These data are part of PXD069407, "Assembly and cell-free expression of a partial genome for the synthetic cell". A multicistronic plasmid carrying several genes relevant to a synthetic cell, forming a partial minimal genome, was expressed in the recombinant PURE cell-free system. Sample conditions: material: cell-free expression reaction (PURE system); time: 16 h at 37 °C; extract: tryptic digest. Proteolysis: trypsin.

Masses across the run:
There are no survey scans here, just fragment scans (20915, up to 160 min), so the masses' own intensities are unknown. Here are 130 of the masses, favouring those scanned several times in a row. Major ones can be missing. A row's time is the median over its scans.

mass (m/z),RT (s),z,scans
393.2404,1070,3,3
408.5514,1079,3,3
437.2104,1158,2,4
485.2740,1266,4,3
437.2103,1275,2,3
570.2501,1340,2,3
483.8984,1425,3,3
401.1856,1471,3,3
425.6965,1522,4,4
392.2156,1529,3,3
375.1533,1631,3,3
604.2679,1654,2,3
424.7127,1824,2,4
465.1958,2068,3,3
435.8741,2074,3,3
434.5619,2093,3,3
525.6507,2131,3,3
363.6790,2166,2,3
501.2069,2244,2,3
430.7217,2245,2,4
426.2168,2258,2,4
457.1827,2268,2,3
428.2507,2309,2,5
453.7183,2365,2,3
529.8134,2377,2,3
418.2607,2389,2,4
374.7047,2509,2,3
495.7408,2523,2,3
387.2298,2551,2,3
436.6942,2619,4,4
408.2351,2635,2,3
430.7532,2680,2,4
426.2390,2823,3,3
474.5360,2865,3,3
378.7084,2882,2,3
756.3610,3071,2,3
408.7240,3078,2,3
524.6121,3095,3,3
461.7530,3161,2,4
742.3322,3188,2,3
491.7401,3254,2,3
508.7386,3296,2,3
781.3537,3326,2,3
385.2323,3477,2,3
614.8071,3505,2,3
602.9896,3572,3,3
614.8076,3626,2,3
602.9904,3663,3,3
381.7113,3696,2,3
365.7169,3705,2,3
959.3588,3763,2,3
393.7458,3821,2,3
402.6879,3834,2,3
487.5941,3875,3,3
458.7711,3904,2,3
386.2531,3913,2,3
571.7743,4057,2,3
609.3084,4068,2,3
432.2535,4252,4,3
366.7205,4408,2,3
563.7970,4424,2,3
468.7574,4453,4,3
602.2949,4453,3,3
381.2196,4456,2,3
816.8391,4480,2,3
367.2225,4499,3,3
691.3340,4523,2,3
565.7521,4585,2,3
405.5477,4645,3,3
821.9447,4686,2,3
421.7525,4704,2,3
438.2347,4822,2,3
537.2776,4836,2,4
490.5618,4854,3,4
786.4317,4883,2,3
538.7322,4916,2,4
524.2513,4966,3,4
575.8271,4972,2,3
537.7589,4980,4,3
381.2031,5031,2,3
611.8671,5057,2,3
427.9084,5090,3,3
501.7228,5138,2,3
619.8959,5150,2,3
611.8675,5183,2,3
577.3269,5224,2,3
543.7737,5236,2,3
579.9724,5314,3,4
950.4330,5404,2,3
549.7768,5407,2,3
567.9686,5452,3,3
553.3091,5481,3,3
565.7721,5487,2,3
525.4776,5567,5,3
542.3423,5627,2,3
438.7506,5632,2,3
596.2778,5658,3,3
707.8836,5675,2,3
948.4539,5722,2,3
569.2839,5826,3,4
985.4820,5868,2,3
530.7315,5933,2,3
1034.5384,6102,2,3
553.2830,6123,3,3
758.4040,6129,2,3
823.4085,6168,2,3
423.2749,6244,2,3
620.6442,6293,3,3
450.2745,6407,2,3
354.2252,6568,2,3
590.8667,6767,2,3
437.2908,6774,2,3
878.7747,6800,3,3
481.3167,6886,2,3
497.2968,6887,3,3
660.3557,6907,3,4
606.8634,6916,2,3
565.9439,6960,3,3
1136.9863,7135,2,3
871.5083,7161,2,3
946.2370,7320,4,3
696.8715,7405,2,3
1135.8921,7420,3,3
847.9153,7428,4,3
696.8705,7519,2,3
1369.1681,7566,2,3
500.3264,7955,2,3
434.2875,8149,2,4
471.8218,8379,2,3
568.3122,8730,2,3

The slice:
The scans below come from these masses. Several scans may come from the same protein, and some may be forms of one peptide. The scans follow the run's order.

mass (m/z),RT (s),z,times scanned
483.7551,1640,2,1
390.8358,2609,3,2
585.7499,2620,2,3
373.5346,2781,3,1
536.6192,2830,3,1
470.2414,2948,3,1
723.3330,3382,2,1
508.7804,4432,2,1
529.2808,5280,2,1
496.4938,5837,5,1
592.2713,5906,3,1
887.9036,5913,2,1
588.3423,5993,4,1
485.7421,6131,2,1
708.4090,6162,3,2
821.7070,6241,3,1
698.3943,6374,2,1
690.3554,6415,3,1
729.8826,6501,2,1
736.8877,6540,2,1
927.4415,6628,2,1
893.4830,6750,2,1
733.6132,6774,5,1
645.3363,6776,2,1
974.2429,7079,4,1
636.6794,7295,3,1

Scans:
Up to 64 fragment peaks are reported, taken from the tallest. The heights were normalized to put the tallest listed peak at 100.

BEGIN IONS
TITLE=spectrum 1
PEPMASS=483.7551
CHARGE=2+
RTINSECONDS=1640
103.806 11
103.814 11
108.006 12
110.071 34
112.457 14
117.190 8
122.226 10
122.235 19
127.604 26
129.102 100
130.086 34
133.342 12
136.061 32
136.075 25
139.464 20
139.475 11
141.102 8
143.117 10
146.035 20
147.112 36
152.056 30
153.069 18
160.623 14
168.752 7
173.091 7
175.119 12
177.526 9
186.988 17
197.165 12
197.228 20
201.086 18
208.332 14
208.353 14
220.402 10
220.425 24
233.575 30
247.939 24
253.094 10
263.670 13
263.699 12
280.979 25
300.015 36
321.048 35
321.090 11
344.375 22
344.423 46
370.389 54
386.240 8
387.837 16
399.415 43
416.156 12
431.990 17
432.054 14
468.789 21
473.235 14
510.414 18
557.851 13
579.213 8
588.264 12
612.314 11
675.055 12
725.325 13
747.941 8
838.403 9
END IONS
Explained peaks: 110.071: immonium H | 129.102: y1-H2O | 130.086: y1-NH3 | 136.075: immonium Y | 147.112: y1 | 473.235: y3 | 588.264: y4 | 725.325: y5 | 838.403: y6
Call: KLHDYYK, 90%
From: Large ribosomal subunit protein uL5 (rplE, P62401, Escherichia coli)

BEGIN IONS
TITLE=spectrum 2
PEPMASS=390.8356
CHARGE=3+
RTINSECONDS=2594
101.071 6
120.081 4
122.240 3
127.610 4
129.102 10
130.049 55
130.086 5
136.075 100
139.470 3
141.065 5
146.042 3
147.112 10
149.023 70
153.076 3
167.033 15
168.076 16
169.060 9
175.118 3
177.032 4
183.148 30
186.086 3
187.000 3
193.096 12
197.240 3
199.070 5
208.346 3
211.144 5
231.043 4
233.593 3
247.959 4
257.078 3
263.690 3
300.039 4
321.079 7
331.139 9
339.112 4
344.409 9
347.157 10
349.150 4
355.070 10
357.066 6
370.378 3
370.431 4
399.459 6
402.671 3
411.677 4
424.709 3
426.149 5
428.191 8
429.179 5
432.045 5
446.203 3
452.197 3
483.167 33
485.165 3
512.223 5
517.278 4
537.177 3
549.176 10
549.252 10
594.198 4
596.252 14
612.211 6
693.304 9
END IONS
Explained peaks: 101.071: a1 | 129.102: y1-H2O | 130.086: y1-NH3 | 136.075: immonium Y | 147.112: y1 | 168.076: b2-H2O | 169.060: b2-NH3 | 186.086: b2 | 331.139: b3-H2O | 349.150: b3 | 411.677: y5^2 | 428.191: b4-H2O | 429.179: b4-NH3 | 446.203: b4 | 537.177: y2-H2O | 594.198: y3-H2O | 612.211: y3
Call: QGYPIGC[Glutathione]K, 90%
From: Large ribosomal subunit protein uL5 (rplE, P62401, Escherichia coli)

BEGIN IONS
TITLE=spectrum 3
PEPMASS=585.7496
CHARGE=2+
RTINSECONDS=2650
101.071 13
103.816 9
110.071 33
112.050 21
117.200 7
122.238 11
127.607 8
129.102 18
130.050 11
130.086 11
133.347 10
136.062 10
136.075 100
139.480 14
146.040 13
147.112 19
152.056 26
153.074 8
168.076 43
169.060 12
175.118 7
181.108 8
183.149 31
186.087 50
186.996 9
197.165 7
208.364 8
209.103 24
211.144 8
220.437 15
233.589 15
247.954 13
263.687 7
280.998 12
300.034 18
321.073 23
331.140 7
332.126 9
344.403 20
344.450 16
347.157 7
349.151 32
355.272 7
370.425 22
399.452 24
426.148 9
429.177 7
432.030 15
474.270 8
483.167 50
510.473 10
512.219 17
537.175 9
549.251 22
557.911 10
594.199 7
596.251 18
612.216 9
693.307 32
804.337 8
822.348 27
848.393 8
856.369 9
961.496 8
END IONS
The same neutral mass as scan 2, at another charge. Shared peaks include that scan's b2, b3, y1 and y3.
Explained peaks: 101.071: a1 | 129.102: y1-H2O | 130.086: y1-NH3 | 136.075: immonium Y | 147.112: y1 | 168.076: b2-H2O | 169.060: b2-NH3 | 186.087: b2 | 331.140: b3-H2O | 332.126: b3-NH3 | 349.151: b3 | 429.177: b4-NH3 | 594.199: y3-H2O | 612.216: y3 | 822.348: y5
Call: QGYPIGC[Glutathione]K, 90%
From: Large ribosomal subunit protein uL5 (rplE, P62401, Escherichia coli)

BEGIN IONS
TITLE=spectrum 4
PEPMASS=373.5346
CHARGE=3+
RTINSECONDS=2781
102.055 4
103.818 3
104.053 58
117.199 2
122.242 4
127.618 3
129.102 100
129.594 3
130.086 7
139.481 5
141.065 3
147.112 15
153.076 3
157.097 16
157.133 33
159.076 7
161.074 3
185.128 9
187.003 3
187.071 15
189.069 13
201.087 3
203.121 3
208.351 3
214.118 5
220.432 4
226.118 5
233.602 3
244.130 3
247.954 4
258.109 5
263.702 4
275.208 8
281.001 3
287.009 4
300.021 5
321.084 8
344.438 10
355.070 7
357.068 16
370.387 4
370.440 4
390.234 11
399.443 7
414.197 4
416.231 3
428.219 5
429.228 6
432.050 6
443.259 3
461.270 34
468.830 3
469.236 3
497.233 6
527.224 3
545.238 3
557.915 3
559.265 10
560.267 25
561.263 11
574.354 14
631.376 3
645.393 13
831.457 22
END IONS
Explained peaks: 102.055: immonium E | 104.053: immonium M | 129.102: y1-H2O | 129.594: y2-NH3^2 | 130.086: y1-NH3 | 147.112: y1 | 161.074: a2 | 189.069: b2 | 214.118: GVG internal | 258.109: GEA internal | 275.208: y2 | 390.234: y3 | 416.231: y8^2 | 443.259: y4-H2O | 461.270: y4 | 527.224: b6-H2O | 545.238: b6 | 574.354: y5 | 645.393: y6 | 831.457: y8
Call: MGVGEAIADKK, 99%
From: Large ribosomal subunit protein uL5 (rplE, P62401, Escherichia coli)

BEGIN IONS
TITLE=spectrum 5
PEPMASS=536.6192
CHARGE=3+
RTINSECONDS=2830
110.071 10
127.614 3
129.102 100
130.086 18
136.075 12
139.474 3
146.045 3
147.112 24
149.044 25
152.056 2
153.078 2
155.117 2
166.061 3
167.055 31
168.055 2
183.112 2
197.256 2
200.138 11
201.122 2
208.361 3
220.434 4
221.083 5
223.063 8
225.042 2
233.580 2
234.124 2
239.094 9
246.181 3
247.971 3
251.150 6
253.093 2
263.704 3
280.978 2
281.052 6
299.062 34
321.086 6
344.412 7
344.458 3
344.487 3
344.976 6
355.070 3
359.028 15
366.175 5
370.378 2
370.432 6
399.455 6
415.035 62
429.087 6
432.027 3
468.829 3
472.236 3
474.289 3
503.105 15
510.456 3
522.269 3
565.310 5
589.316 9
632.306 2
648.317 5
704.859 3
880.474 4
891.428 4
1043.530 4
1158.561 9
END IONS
Explained peaks: 110.071: immonium H | 129.102: y1-H2O | 130.086: y1-NH3 | 136.075: immonium Y | 147.112: y1 | 183.112: b2-NH3 | 200.138: b2 | 246.181: y2 | 366.175: LHD internal | 472.236: KDEV internal | 474.289: y4 | 522.269: y8^2 | 565.310: b5 | 589.316: y5 | 632.306: b10^2 | 648.317: y10^2 | 704.859: y11^2 | 880.474: y7 | 891.428: b7 | 1043.530: y8 | 1158.561: y9
Call: AKLHDYYKDEVVK, 99%
From: Large ribosomal subunit protein uL5 (rplE, P62401, Escherichia coli)

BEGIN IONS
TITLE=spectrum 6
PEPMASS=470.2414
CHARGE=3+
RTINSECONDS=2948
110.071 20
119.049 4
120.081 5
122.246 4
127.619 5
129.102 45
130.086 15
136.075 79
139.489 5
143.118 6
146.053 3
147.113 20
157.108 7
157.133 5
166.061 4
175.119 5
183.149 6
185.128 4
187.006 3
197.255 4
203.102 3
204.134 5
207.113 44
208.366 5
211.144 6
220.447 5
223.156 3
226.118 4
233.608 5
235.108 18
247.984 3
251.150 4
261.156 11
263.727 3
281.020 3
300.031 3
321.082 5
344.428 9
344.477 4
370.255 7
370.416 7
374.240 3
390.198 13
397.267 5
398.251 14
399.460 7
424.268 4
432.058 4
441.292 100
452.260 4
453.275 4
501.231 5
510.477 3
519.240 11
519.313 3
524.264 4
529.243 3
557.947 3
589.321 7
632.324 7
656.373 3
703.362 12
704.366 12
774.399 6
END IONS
Explained peaks: 110.071: immonium H | 129.102: y1-H2O | 130.086: y1-NH3 | 136.075: immonium Y | 147.113: y1 | 223.156: a2 | 251.150: b2 | 529.243: b4 | 589.321: y5
Call: LHDYYKDEVVK, 90%
From: Large ribosomal subunit protein uL5 (rplE, P62401, Escherichia coli)

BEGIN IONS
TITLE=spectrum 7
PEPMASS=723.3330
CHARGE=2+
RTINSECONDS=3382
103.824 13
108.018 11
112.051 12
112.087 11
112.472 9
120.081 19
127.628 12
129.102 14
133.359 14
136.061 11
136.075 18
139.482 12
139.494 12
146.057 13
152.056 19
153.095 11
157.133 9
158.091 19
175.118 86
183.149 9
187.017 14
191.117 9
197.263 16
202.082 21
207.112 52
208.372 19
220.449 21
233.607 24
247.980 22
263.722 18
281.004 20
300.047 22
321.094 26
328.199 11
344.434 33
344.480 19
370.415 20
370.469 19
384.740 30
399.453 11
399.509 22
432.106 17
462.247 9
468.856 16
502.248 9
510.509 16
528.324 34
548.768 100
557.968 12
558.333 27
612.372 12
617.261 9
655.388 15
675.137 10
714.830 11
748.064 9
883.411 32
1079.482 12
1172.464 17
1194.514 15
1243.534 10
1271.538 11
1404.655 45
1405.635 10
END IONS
Explained peaks: 112.087: immonium R-NH3 | 120.081: immonium F | 136.075: immonium Y | 158.091: y1-NH3 | 175.118: y1 | 207.112: a2 | 462.247: y4 | 548.768: y10^2 | 883.411: y8 | 1172.464: b11 | 1194.514: y11-NH3 | 1271.538: b12
Call: SFDGRGNYSMGVR, 90%
From: Large ribosomal subunit protein uL5 (rplE, P62401, Escherichia coli)

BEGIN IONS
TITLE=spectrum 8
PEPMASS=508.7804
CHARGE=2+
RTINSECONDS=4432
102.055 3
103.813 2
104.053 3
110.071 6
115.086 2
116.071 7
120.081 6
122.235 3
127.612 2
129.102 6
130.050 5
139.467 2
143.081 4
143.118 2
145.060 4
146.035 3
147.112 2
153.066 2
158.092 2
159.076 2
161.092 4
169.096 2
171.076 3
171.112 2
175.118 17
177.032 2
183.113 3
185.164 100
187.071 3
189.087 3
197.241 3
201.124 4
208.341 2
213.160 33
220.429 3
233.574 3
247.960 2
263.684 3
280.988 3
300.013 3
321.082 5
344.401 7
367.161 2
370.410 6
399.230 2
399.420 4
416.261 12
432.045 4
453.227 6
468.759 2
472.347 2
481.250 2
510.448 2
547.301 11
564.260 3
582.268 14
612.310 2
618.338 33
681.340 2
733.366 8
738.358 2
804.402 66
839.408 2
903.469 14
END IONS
Explained peaks: 104.053: immonium M | 143.118: VA-CO internal | 158.092: y1-NH3 | 159.076: AD-CO internal | 171.112: VA internal | 175.118: y1 | 185.164: a2 | 187.071: AD internal | 213.160: b2 | 416.261: y4 | 547.301: y5 | 618.338: y6 | 733.366: y7 | 804.402: y8 | 903.469: y9
Call: IVADAMGALR, 99%
From: Aspartate--tRNA ligase (aspS, P21889, Escherichia coli)

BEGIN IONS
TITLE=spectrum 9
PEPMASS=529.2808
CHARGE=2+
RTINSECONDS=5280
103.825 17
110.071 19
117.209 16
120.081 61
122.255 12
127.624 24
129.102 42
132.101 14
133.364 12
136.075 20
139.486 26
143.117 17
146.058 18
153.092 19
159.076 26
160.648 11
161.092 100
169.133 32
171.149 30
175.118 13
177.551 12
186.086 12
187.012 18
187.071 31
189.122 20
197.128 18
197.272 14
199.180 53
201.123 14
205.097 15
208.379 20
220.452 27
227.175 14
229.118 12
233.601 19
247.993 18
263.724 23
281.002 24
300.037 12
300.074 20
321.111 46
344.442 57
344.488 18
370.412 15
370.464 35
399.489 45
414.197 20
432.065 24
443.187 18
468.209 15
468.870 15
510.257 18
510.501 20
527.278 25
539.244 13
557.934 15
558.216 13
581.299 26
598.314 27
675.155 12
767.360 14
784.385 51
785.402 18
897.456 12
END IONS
Explained peaks: 161.092: y2 | 199.180: a2 | 227.175: b2 | 414.197: LDNA internal | 510.257: b5-NH3 | 527.278: b5 | 581.299: b6-NH3 | 598.314: b6 | 767.360: b8-NH3 | 784.385: b8 | 897.456: b9
Call: LLDNAAADLAA, 99%
From: Large ribosomal subunit protein uL5 (rplE, P62401, Escherichia coli)

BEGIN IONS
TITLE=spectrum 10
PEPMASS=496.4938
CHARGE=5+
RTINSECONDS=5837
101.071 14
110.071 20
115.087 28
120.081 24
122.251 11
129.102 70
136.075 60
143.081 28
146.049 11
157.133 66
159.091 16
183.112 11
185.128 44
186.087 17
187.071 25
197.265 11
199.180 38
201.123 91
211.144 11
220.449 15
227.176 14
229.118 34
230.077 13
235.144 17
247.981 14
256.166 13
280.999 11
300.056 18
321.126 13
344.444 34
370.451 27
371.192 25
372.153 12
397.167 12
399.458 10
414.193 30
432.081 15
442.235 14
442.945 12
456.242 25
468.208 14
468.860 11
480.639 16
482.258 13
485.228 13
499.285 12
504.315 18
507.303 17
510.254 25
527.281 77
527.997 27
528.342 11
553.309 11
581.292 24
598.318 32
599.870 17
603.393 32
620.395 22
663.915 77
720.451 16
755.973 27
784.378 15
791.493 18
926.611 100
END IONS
Against scan 9, the neutral mass is about 1420.89 Da heavier. The peaks in common include scan 9's b2, b5, b6 and b8.
Explained peaks: 101.071: immonium Q | 129.102: y1-H2O | 199.180: a2 | 227.176: b2 | 256.166: LAA internal | 371.192: AADL internal | 372.153: DNAA internal | 442.945: y12^3 | 456.242: b4 | 480.639: y13^3 | 499.285: a5 | 504.315: y14^3 | 510.254: b5-NH3 | 527.281: b5 | 527.997: y15^3 | 581.292: b6-NH3 | 598.318: b6 | 603.393: y5 | 620.395: y11^2 | 663.915: y12^2 | 720.451: y13^2 | 755.973: y14^2 | 784.378: b8 | 791.493: y15^2 | 926.611: y8
Call: LLDNAAADLAAISGQKPLITKARK, 99%
From: Large ribosomal subunit protein uL5 (rplE, P62401, Escherichia coli)

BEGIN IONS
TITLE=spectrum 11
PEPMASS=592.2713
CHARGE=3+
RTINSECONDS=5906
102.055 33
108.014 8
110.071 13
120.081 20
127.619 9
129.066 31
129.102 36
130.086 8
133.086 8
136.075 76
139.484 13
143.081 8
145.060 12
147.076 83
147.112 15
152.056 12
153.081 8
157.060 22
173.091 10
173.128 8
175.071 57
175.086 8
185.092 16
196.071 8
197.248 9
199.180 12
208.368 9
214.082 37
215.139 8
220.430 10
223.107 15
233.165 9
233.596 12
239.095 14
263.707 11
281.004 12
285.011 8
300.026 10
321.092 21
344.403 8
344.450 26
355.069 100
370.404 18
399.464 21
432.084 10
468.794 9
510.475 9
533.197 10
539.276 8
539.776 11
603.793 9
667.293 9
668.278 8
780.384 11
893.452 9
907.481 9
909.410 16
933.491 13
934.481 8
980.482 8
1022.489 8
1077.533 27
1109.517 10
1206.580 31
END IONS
Explained peaks: 129.102: y1-H2O | 130.086: y1-NH3 | 136.075: immonium Y | 147.076: a2 | 147.112: y1 | 157.060: b2-H2O | 175.071: b2 | 214.082: b3-H2O | 603.793: y8^2 | 668.278: y3 | 909.410: y5 | 1022.489: y6 | 1109.517: y7 | 1206.580: y8
Call: SSGSSYPSLLQC[Glutathione]LK, 85%; or something unlisted, 15%
From: Trypsin (P00761, Sus scrofa), a common contaminant

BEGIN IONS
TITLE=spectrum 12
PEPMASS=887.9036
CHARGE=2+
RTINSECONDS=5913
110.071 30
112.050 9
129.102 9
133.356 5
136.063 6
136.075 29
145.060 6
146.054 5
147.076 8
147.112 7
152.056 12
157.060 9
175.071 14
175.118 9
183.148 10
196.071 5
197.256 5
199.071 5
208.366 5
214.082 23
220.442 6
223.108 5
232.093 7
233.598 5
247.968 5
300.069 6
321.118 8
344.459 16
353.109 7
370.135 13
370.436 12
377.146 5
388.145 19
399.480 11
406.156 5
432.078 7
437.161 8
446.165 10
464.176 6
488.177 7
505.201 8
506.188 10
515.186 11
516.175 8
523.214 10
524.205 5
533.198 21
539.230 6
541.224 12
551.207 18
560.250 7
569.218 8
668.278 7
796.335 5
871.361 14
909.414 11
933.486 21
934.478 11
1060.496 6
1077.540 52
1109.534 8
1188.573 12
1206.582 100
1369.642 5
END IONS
The same neutral mass as scan 11, in a different charge state and at about the same time. The peaks in common include scan 11's b2, y1, y3, y5, y7 and y8.
Explained peaks: 129.102: y1-H2O | 136.075: immonium Y | 147.076: a2 | 147.112: y1 | 157.060: b2-H2O | 175.071: b2 | 214.082: b3-H2O | 232.093: b3 | 388.145: b5-H2O | 406.156: b5 | 541.224: a6 | 551.207: b6-H2O | 569.218: b6 | 668.278: y3 | 796.335: y4 | 909.414: y5 | 1109.534: y7 | 1188.573: y8-H2O | 1206.582: y8 | 1369.642: y9
Call: SSGSSYPSLLQC[Glutathione]LK, 85%; or something unlisted, 15%
From: Trypsin (P00761, Sus scrofa), a common contaminant

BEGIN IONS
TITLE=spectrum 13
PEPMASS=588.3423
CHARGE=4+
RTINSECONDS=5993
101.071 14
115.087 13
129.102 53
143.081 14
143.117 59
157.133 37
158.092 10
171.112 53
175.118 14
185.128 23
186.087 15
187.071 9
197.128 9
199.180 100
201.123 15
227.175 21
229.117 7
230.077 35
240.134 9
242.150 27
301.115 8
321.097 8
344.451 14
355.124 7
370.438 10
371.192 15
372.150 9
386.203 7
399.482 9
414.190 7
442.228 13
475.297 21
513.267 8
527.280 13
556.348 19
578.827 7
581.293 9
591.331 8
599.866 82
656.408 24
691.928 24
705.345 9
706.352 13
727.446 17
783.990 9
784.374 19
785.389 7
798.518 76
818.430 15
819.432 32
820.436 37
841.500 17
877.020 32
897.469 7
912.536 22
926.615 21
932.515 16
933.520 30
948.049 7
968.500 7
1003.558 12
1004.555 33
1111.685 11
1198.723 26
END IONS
Relative to scan 10, this peptide measures about 128.09 Da lighter. Shared peaks include that scan's b2, b5 and b8. Moved by the same mass, divided by the ion's charge: scan 10's y5 to 475.297 (y4 here), y8 to 798.518 (y7 here), y11^2 to 556.348 (y10^2 here), y12^2 to 599.866 (y11^2 here), y13^2 to 656.408 (y12^2 here).
Explained peaks: 101.071: immonium Q | 115.087: AA-CO internal | 143.081: AA internal | 157.133: LA-CO internal | 158.092: y1-NH3 | 175.118: y1 | 185.128: LA internal | 186.087: NA internal | 187.071: AD internal | 199.180: a2 | 201.123: IS internal | 227.175: b2 | 229.117: LD internal | 230.077: DN internal | 301.115: DNA internal | 371.192: AADL internal | 372.150: DNAA internal | 386.203: ISGQ internal | 475.297: y4 | 527.280: b5 | 556.348: y10^2 | 581.293: b6-NH3 | 599.866: y11^2 | 656.408: y12^2 | 691.928: y13^2 | 727.446: y14^2 | 783.990: y15^2 | 784.374: b8 | 798.518: y7 | 841.500: y16^2 | 877.020: y17^2 | 897.469: b9 | 912.536: y18^2 | 926.615: y8 | 948.049: y19^2 | 968.500: b10 | 1111.685: y10 | 1198.723: y11
Call: LLDNAAADLAAISGQKPLITKAR, 99%
From: Large ribosomal subunit protein uL5 (rplE, P62401, Escherichia coli)

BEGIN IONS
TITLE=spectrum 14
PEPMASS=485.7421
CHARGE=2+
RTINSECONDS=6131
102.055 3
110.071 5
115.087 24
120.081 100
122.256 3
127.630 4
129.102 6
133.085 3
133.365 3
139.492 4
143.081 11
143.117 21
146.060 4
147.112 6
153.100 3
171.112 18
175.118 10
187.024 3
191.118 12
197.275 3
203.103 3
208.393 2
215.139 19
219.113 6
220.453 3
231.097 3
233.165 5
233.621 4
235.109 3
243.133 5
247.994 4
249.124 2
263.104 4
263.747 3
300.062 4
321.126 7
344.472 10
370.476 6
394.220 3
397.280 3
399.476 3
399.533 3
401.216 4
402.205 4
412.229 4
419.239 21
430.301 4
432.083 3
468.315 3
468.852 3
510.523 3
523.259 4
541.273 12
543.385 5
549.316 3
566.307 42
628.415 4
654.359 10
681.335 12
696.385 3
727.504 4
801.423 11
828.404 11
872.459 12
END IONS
Explained peaks: 115.087: a2 | 120.081: immonium F | 143.081: b2 | 175.118: y1 | 191.118: AF-CO internal | 219.113: AF internal | 235.109: FD-CO internal | 263.104: FD internal | 419.239: y3 | 566.307: y4 | 681.335: y5 | 828.404: y6
Call: AAFDFPFR, 98%
From: Large ribosomal subunit protein uL5 (rplE, P62401, Escherichia coli)

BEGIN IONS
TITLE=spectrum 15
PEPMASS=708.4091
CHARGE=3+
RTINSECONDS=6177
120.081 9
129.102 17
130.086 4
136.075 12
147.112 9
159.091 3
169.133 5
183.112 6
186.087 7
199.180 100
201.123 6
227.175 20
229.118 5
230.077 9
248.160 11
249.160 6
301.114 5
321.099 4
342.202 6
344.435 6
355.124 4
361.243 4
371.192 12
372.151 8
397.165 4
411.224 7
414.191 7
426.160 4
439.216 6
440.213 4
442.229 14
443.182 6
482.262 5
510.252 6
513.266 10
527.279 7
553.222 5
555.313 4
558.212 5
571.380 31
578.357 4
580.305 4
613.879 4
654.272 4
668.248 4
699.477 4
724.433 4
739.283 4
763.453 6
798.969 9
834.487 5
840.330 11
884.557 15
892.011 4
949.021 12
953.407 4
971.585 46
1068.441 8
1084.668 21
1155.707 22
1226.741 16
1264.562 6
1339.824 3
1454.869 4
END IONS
Compared with scan 13, the neutral mass is about 227.13 Da lighter. The peaks in common include that scan's b2 and b5. Shifted by that mass: scan 13's y4 to 248.160 (y2 here), y7 to 571.380 (y5 here), y8 to 699.477 (y6 here), y10 to 884.557 (y8 here), y11 to 971.585 (y9 here).
Explained peaks: 129.102: y1-H2O | 130.086: y1-NH3 | 147.112: y1 | 183.112: IS-H2O internal | 186.087: NA internal | 199.180: a2 | 201.123: IS internal | 227.175: b2 | 229.118: LD internal | 230.077: DN internal | 248.160: y2 | 301.114: DNA internal | 342.202: b3 | 361.243: y3 | 371.192: AADL internal | 372.151: DNAA internal | 439.216: b4-NH3 | 510.252: b5-NH3 | 527.279: b5 | 571.380: y5 | 578.357: y11^2 | 580.305: b6-H2O | 613.879: y12^2 | 699.477: y6 | 763.453: y15^2 | 798.969: y16^2 | 834.487: y17^2 | 884.557: y8 | 949.021: y19^2 | 971.585: y9 | 1084.668: y10 | 1155.707: y11 | 1226.741: y12 | 1339.824: y13 | 1454.869: y14
Call: LLDNAAADLAAISGQKPLITK, 99%
From: Large ribosomal subunit protein uL5 (rplE, P62401, Escherichia coli)

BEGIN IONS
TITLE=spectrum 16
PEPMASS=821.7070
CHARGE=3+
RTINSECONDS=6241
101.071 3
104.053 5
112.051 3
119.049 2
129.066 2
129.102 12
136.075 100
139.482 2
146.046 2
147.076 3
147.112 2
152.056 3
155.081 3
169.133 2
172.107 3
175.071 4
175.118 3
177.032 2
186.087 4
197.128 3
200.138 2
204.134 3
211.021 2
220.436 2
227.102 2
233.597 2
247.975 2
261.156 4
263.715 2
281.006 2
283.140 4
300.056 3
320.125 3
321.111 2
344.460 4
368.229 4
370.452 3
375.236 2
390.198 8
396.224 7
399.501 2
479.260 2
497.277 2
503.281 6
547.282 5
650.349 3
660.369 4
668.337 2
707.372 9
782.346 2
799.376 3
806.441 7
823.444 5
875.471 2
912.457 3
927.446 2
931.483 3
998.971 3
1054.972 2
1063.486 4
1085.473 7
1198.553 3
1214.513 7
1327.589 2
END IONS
Explained peaks: 101.071: immonium Q | 104.053: immonium M | 129.102: y1-H2O | 136.075: immonium Y | 147.076: a2 | 147.112: y1 | 155.081: PG internal | 175.071: b2 | 186.087: GQ internal | 204.134: y2 | 261.156: y3 | 283.140: PGQ internal | 320.125: b3-H2O | 390.198: y4 | 396.224: PGQI internal | 503.281: y5 | 650.349: y6 | 707.372: y7 | 806.441: y8 | 1054.972: y18-NH3^2 | 1063.486: y18^2 | 1214.513: y9 | 1327.589: y10
Call: SSYPGQITGNMIC[Glutathione]VGFLEGGK, 90%
From: Trypsin (P00761, Sus scrofa), a common contaminant

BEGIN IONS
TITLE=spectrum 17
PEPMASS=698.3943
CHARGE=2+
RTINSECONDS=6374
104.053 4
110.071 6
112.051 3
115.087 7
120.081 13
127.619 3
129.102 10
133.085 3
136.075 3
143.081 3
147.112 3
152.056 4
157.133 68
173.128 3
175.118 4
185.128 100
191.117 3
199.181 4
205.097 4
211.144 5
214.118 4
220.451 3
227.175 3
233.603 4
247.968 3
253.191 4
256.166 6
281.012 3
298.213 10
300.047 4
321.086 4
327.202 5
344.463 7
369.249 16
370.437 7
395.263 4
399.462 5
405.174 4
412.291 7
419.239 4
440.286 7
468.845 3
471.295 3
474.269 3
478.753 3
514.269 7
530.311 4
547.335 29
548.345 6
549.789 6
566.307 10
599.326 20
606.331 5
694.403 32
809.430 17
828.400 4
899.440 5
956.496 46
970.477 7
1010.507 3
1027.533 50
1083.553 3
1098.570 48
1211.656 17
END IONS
Explained peaks: 115.087: AA-CO internal | 120.081: immonium F | 129.102: y1-H2O | 143.081: AA internal | 147.112: y1 | 157.133: a2 | 185.128: b2 | 199.181: LL-CO internal | 227.175: LL internal | 256.166: LAA internal | 298.213: b3 | 369.249: b4 | 405.174: AAFD internal | 412.291: a5 | 440.286: b5 | 478.753: y7^2 | 514.269: y8^2 | 530.311: y4-NH3 | 547.335: y4 | 549.789: y9^2 | 606.331: y10^2 | 694.403: y5 | 809.430: y6 | 956.496: y7 | 1010.507: y8-NH3 | 1027.533: y8 | 1098.570: y9 | 1211.656: y10
Call: ALLAAFDFPFRK, 99%
From: Large ribosomal subunit protein uL5 (rplE, P62401, Escherichia coli)

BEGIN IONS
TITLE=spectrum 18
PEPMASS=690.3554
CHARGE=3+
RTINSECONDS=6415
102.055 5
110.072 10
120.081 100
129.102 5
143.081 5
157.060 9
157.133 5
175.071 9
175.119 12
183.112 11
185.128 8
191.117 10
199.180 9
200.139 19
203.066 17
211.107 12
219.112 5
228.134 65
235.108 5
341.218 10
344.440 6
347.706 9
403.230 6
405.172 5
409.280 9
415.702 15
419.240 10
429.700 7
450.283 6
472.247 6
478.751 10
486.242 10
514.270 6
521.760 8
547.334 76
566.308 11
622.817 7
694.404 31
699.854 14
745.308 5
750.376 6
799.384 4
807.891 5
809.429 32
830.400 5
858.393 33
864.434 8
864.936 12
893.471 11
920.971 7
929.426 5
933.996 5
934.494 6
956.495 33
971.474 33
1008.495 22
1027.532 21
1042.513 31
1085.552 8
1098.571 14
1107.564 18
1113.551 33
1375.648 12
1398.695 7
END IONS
Compared with scan 17, the neutral mass is about 673.27 Da heavier. Recurring here: that scan's y4, y5, y6, y7, y7^2, y8, y8^2 and y9. Shifted by that mass: that scan's b2 to 858.393 (b8 here), b3 to 971.474 (b9 here), b4 to 1042.513 (b10 here), b5 to 1113.551 (b11 here).
Explained peaks: 102.055: immonium E | 120.081: immonium F | 129.102: y1-H2O | 143.081: AA internal | 157.133: AL-CO internal | 175.071: a2 | 185.128: AL internal | 191.117: AF-CO internal | 203.066: b2 | 219.112: AF internal | 347.706: y5^2 | 429.700: b8^2 | 450.283: y3 | 478.751: y7^2 | 486.242: b9^2 | 514.270: y8^2 | 521.760: b10^2 | 547.334: y4 | 694.404: y5 | 745.308: b7 | 809.429: y6 | 830.400: a8 | 858.393: b8 | 933.996: y16^2 | 934.494: y16^2 M+1 | 956.495: y7 | 971.474: b9 | 1027.532: y8 | 1042.513: b10 | 1085.552: a11 | 1098.571: y9 | 1113.551: b11 | 1375.648: b13
Call: SDEEGRALLAAFDFPFRK, 99%
From: Large ribosomal subunit protein uL5 (rplE, P62401, Escherichia coli)
Another precursor seems to contribute: INIIDTPGHVDFTIEVER, charge 3, m/z 690.03; its peaks: 175.119: y1 | 228.134: b2 | 341.218: b3 | 403.230: y3 | 893.471: y7 | 1008.495: y8 | 1107.564: y9 | 1398.695: y12

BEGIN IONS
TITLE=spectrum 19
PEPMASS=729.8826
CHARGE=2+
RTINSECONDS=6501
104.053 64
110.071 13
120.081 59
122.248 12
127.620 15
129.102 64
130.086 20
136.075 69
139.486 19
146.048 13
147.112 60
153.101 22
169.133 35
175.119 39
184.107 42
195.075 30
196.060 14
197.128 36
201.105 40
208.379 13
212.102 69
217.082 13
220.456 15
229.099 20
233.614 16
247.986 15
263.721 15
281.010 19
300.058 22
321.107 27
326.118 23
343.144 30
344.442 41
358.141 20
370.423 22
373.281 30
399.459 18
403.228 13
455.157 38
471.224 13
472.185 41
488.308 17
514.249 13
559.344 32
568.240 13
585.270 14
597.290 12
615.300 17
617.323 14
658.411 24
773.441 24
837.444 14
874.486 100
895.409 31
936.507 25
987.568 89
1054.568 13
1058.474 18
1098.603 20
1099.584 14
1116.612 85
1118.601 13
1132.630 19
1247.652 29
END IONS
Explained peaks: 104.053: immonium M | 129.102: y1-H2O | 130.086: y1-NH3 | 147.112: y1 | 184.107: a2 | 195.075: b2-NH3 | 201.105: PM-CO internal | 212.102: b2 | 217.082: TD internal | 229.099: PM internal | 326.118: b3-NH3 | 343.144: b3 | 358.141: PME internal | 373.281: y3 | 455.157: b4-NH3 | 471.224: PMEL internal | 472.185: b4 | 488.308: y4 | 559.344: y5 | 568.240: b5-NH3 | 585.270: b5 | 658.411: y6 | 773.441: y7 | 874.486: y8 | 987.568: y9 | 1098.603: y10-H2O | 1099.584: y10-NH3 | 1116.612: y10 | 1247.652: y11
Call: NPMELTDVADLLK, 99%
From: Aspartate--tRNA ligase (aspS, P21889, Escherichia coli)

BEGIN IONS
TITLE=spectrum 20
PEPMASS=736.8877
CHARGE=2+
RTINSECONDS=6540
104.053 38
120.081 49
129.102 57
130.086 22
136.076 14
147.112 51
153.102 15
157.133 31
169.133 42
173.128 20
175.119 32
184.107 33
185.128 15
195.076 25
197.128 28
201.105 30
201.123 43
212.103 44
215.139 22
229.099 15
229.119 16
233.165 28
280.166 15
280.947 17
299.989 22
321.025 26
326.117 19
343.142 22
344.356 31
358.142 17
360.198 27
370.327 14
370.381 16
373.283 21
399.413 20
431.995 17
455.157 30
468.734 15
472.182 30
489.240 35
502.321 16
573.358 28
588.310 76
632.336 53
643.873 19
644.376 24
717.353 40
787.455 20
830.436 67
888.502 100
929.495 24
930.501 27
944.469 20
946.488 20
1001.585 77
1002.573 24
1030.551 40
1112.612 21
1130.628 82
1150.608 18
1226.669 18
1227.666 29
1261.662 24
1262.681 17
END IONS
Explained peaks: no assignments
Call: no reliable match

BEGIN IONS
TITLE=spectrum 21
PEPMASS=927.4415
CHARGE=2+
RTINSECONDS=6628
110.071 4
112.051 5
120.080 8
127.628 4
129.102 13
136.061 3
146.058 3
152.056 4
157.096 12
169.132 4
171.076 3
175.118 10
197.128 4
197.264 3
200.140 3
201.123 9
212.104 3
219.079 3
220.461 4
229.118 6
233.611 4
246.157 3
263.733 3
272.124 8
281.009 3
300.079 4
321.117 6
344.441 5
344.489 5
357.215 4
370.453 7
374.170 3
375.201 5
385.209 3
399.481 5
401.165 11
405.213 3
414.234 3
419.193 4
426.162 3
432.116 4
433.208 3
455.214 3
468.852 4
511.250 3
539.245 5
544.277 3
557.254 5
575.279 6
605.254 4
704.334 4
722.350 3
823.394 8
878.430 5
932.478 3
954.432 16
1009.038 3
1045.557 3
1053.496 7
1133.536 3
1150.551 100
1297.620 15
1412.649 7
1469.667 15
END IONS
Explained peaks: 120.080: immonium F | 129.102: a2 | 157.096: b2 | 169.132: PV-CO internal | 175.118: y1 | 197.128: PV internal | 201.123: DL-CO internal | 229.118: DL internal | 272.124: b3 | 357.215: a4 | 375.201: y3 | 385.209: b4 | 401.165: DLGD internal | 419.193: FAEA internal | 433.208: LGDF internal | 539.245: b6-H2O | 557.254: b6 | 575.279: y5 | 704.334: b7 | 722.350: y6 | 823.394: y7 | 954.432: y8 | 1053.496: y9 | 1133.536: y10-NH3 | 1150.551: y10 | 1297.620: y11 | 1412.649: y12 | 1469.667: y13
Call: GVDLGDFPVMTFAEAER, 99%
From: Aspartate--tRNA ligase (aspS, P21889, Escherichia coli)

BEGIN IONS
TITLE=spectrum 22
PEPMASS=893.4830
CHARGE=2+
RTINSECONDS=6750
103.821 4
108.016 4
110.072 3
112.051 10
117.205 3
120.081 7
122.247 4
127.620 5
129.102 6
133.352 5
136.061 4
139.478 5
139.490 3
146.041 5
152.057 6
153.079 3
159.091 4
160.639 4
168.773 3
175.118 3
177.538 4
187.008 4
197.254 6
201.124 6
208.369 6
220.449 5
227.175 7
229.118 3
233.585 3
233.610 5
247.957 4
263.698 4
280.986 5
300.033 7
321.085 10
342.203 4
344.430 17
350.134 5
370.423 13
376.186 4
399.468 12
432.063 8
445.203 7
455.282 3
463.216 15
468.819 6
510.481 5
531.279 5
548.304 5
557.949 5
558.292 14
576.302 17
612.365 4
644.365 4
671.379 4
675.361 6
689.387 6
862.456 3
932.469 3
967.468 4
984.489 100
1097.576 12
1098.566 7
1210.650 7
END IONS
Explained peaks: 120.081: immonium F | 175.118: y1 | 201.124: b2 | 227.175: IL internal | 229.118: DI internal | 342.203: DIL internal | 350.134: SFD internal | 376.186: FDI internal | 445.203: b4-H2O | 463.216: b4 | 548.304: a5 | 558.292: b5-H2O | 576.302: b5 | 671.379: b6-H2O | 675.361: y6 | 689.387: b6 | 967.468: y9-NH3 | 984.489: y9 | 1097.576: y10 | 1210.650: y11
Call: LSFDILIPPDQIMGAR, 90%
From: Ribonuclease R (rnr, P21499, Escherichia coli)

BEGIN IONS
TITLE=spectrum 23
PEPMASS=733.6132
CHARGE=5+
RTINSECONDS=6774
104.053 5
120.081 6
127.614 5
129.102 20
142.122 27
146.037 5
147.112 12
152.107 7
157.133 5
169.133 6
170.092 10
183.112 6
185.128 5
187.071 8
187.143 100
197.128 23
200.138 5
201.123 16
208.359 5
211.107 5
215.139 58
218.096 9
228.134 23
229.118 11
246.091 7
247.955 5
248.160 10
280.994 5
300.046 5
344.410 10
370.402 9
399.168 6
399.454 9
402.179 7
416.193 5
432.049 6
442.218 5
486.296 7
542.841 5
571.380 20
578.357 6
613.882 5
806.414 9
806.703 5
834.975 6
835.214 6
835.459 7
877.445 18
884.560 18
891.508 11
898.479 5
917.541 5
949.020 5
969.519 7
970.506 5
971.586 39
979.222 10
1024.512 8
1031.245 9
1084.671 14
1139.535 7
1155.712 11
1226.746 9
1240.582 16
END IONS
Relative to scan 15, this peptide measures about 1540.82 Da heavier. The peaks in common include scan 15's y8, y9, y10, y11, y11^2, y12, y12^2 and y19^2.
Explained peaks: 104.053: immonium M | 129.102: y1-H2O | 147.112: y1 | 157.133: AI-CO internal | 183.112: IS-H2O internal | 185.128: AI internal | 187.071: GE internal | 187.143: a2 | 197.128: b2-H2O | 200.138: LN-CO internal | 201.123: IS internal | 215.139: b2 | 218.096: NM-CO internal | 228.134: LN internal | 229.118: LD internal | 246.091: NM internal | 248.160: y2 | 402.179: NMGV internal | 416.193: LNMG internal | 486.296: y9^2 | 542.841: y10^2 | 571.380: y5 | 578.357: y11^2 | 613.882: y12^2 | 884.560: y8 | 891.508: y18^2 | 898.479: b27^3 | 949.020: y19^2 | 971.586: y9 | 979.222: y29^3 | 1031.245: y31^3 | 1084.671: y10 | 1155.712: y11 | 1226.746: y12
Call: ITLNMGVGEAIADKKLLDNAAADLAAISGQKPLITK, 90%
From: Large ribosomal subunit protein uL5 (rplE, P62401, Escherichia coli)

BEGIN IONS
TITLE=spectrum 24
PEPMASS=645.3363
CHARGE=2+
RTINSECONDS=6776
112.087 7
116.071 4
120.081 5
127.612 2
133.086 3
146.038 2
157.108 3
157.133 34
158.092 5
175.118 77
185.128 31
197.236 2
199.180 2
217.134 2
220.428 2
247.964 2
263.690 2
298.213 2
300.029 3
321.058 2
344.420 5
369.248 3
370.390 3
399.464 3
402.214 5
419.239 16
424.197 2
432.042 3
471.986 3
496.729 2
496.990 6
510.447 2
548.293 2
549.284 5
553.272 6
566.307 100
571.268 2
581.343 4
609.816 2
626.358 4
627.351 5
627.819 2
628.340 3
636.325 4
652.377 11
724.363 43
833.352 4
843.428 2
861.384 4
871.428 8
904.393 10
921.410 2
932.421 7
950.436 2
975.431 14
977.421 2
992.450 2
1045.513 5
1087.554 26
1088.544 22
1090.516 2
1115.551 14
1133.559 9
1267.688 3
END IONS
Against scan 17, the neutral mass is about 106.12 Da lighter. Recurring here: that scan's b2, b3 and b4. Moved by the same mass, divided by the ion's charge: that scan's y8 to 921.410 (y7 here), y9 to 992.450 (y8 here), y9^2 to 496.729 (y8^2 here), y10^2 to 553.272 (y9^2 here).
Explained peaks: 112.087: immonium R-NH3 | 120.081: immonium F | 157.108: y1-H2O | 157.133: a2 | 158.092: y1-NH3 | 175.118: y1 | 185.128: b2 | 298.213: b3 | 369.248: b4 | 402.214: y3-NH3 | 419.239: y3 | 496.729: y8^2 | 548.293: y4-H2O | 549.284: y4-NH3 | 553.272: y9^2 | 566.307: y4 | 609.816: y10^2 | 636.325: parent-H2O^2 | 724.363: b7 | 833.352: y6-NH3 | 871.428: b8 | 904.393: y7-NH3 | 921.410: y7 | 975.431: y8-NH3 | 992.450: y8 | 1087.554: a10 | 1115.551: b10
Call: ALLAAFDFPFR plus a sodium ion in place of a proton (+21.982 Da), site not determined, 90%
From: Large ribosomal subunit protein uL5 (rplE, P62401, Escherichia coli)

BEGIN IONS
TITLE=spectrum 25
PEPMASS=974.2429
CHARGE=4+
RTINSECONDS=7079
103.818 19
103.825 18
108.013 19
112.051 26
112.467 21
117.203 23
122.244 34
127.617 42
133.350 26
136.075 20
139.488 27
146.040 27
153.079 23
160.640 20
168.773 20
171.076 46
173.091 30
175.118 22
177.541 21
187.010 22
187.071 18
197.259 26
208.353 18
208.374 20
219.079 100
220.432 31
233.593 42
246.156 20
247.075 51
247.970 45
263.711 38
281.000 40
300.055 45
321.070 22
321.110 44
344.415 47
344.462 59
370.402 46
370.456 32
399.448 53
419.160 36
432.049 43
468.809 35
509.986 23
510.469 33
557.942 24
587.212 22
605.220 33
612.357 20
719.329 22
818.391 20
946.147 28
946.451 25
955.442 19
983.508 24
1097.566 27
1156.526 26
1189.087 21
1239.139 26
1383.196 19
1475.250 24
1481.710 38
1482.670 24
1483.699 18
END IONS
Explained peaks: 175.118: y1 | 219.079: a2 | 246.156: y2 | 247.075: b2 | 419.160: b4 | 587.212: b6-H2O | 605.220: b6 | 719.329: y6 | 818.391: y7 | 955.442: y8 | 983.508: y27^3 | 1156.526: y10 | 1239.139: y22^2 | 1481.710: y13
Call: DMATGEIEVLASSLTIINRADVLPLDSNHVNTEEAR, 90%
From: Aspartate--tRNA ligase (aspS, P21889, Escherichia coli)

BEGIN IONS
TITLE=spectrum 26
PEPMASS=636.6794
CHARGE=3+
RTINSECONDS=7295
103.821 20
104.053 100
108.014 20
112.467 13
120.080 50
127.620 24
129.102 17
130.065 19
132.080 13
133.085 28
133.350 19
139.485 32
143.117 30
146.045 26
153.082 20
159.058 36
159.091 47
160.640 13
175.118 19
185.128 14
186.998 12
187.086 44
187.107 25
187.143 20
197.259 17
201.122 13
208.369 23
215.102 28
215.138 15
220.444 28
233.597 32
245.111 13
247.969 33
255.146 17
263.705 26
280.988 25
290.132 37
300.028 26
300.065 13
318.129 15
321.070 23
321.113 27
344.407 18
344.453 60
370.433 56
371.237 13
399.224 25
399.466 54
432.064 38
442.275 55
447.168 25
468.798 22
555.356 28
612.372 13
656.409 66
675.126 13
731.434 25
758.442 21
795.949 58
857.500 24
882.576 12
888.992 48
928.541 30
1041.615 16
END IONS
Explained peaks: 104.053: immonium M | 120.080: immonium F | 159.091: immonium W | 175.118: y1 | 255.146: y2-NH3 | 290.132: a2 | 318.129: b2 | 371.237: y3 | 442.275: y4 | 447.168: b3 | 555.356: y5 | 656.409: y6 | 731.434: y12^2 | 795.949: y13^2 | 882.576: y8 | 888.992: y14^2
Call: MWEFFERLITIAVPR, 99%
From: Large ribosomal subunit protein uL5 (rplE, P62401, Escherichia coli)

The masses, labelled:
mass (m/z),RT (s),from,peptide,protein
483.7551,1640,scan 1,KLHDYYK,rplE
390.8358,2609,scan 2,QGYPIGC[Glutathione]K,rplE
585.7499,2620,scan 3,QGYPIGC[Glutathione]K,rplE
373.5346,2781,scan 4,MGVGEAIADKK,rplE
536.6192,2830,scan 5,AKLHDYYKDEVVK,rplE
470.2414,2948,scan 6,LHDYYKDEVVK,rplE
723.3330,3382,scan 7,SFDGRGNYSMGVR,rplE
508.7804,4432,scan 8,IVADAMGALR,aspS
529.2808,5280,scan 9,LLDNAAADLAA,rplE
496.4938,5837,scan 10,LLDNAAADLAAISGQKPLITKARK,rplE
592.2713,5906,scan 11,SSGSSYPSLLQC[Glutathione]LK,"Trypsin (P00761) of Sus scrofa, a contaminant"
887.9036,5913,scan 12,SSGSSYPSLLQC[Glutathione]LK,"Trypsin (P00761) of Sus scrofa, a contaminant"
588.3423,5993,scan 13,LLDNAAADLAAISGQKPLITKAR,rplE
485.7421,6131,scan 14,AAFDFPFR,rplE
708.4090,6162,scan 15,LLDNAAADLAAISGQKPLITK,rplE
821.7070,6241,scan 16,SSYPGQITGNMIC[Glutathione]VGFLEGGK,"Trypsin (P00761) of Sus scrofa, a contaminant"
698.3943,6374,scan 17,ALLAAFDFPFRK,rplE
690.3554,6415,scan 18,SDEEGRALLAAFDFPFRK,rplE
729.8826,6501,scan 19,NPMELTDVADLLK,aspS
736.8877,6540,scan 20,unknown,-
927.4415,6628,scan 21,GVDLGDFPVMTFAEAER,aspS
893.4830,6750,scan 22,LSFDILIPPDQIMGAR,rnr
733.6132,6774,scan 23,ITLNMGVGEAIADKKLLDNAAADLAAISGQKPLITK,rplE
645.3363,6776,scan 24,"ALLAAFDFPFR, carrying a sodium ion in place of a proton (+21.982 Da) at an undetermined site",rplE
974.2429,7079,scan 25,DMATGEIEVLASSLTIINRADVLPLDSNHVNTEEAR,aspS
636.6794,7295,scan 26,MWEFFERLITIAVPR,rplE

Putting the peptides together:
- Scans 1, 2, 3, 4, 5, 6, 7, 9, 10, 13, 14, 15, 17, 18, 23, 24 and 26: 16 peptides of Large ribosomal subunit protein uL5 (rplE, P62401, Escherichia coli). These scans cover residues 2-14, 34-72, 81-88, 96-110, 121-133 and 162-179 of its 179 residues.
- Scans 8, 19, 21 and 25: 4 peptides of Aspartate--tRNA ligase (aspS, P21889, Escherichia coli). These scans cover residues 86-121, 261-277, 288-300 and 401-410 of its 590 residues.
- Scans 11, 12 and 16: 2 peptides of Trypsin (P00761, Sus scrofa), a common contaminant. These scans cover residues 134-147 and 158-178 of its 231 residues.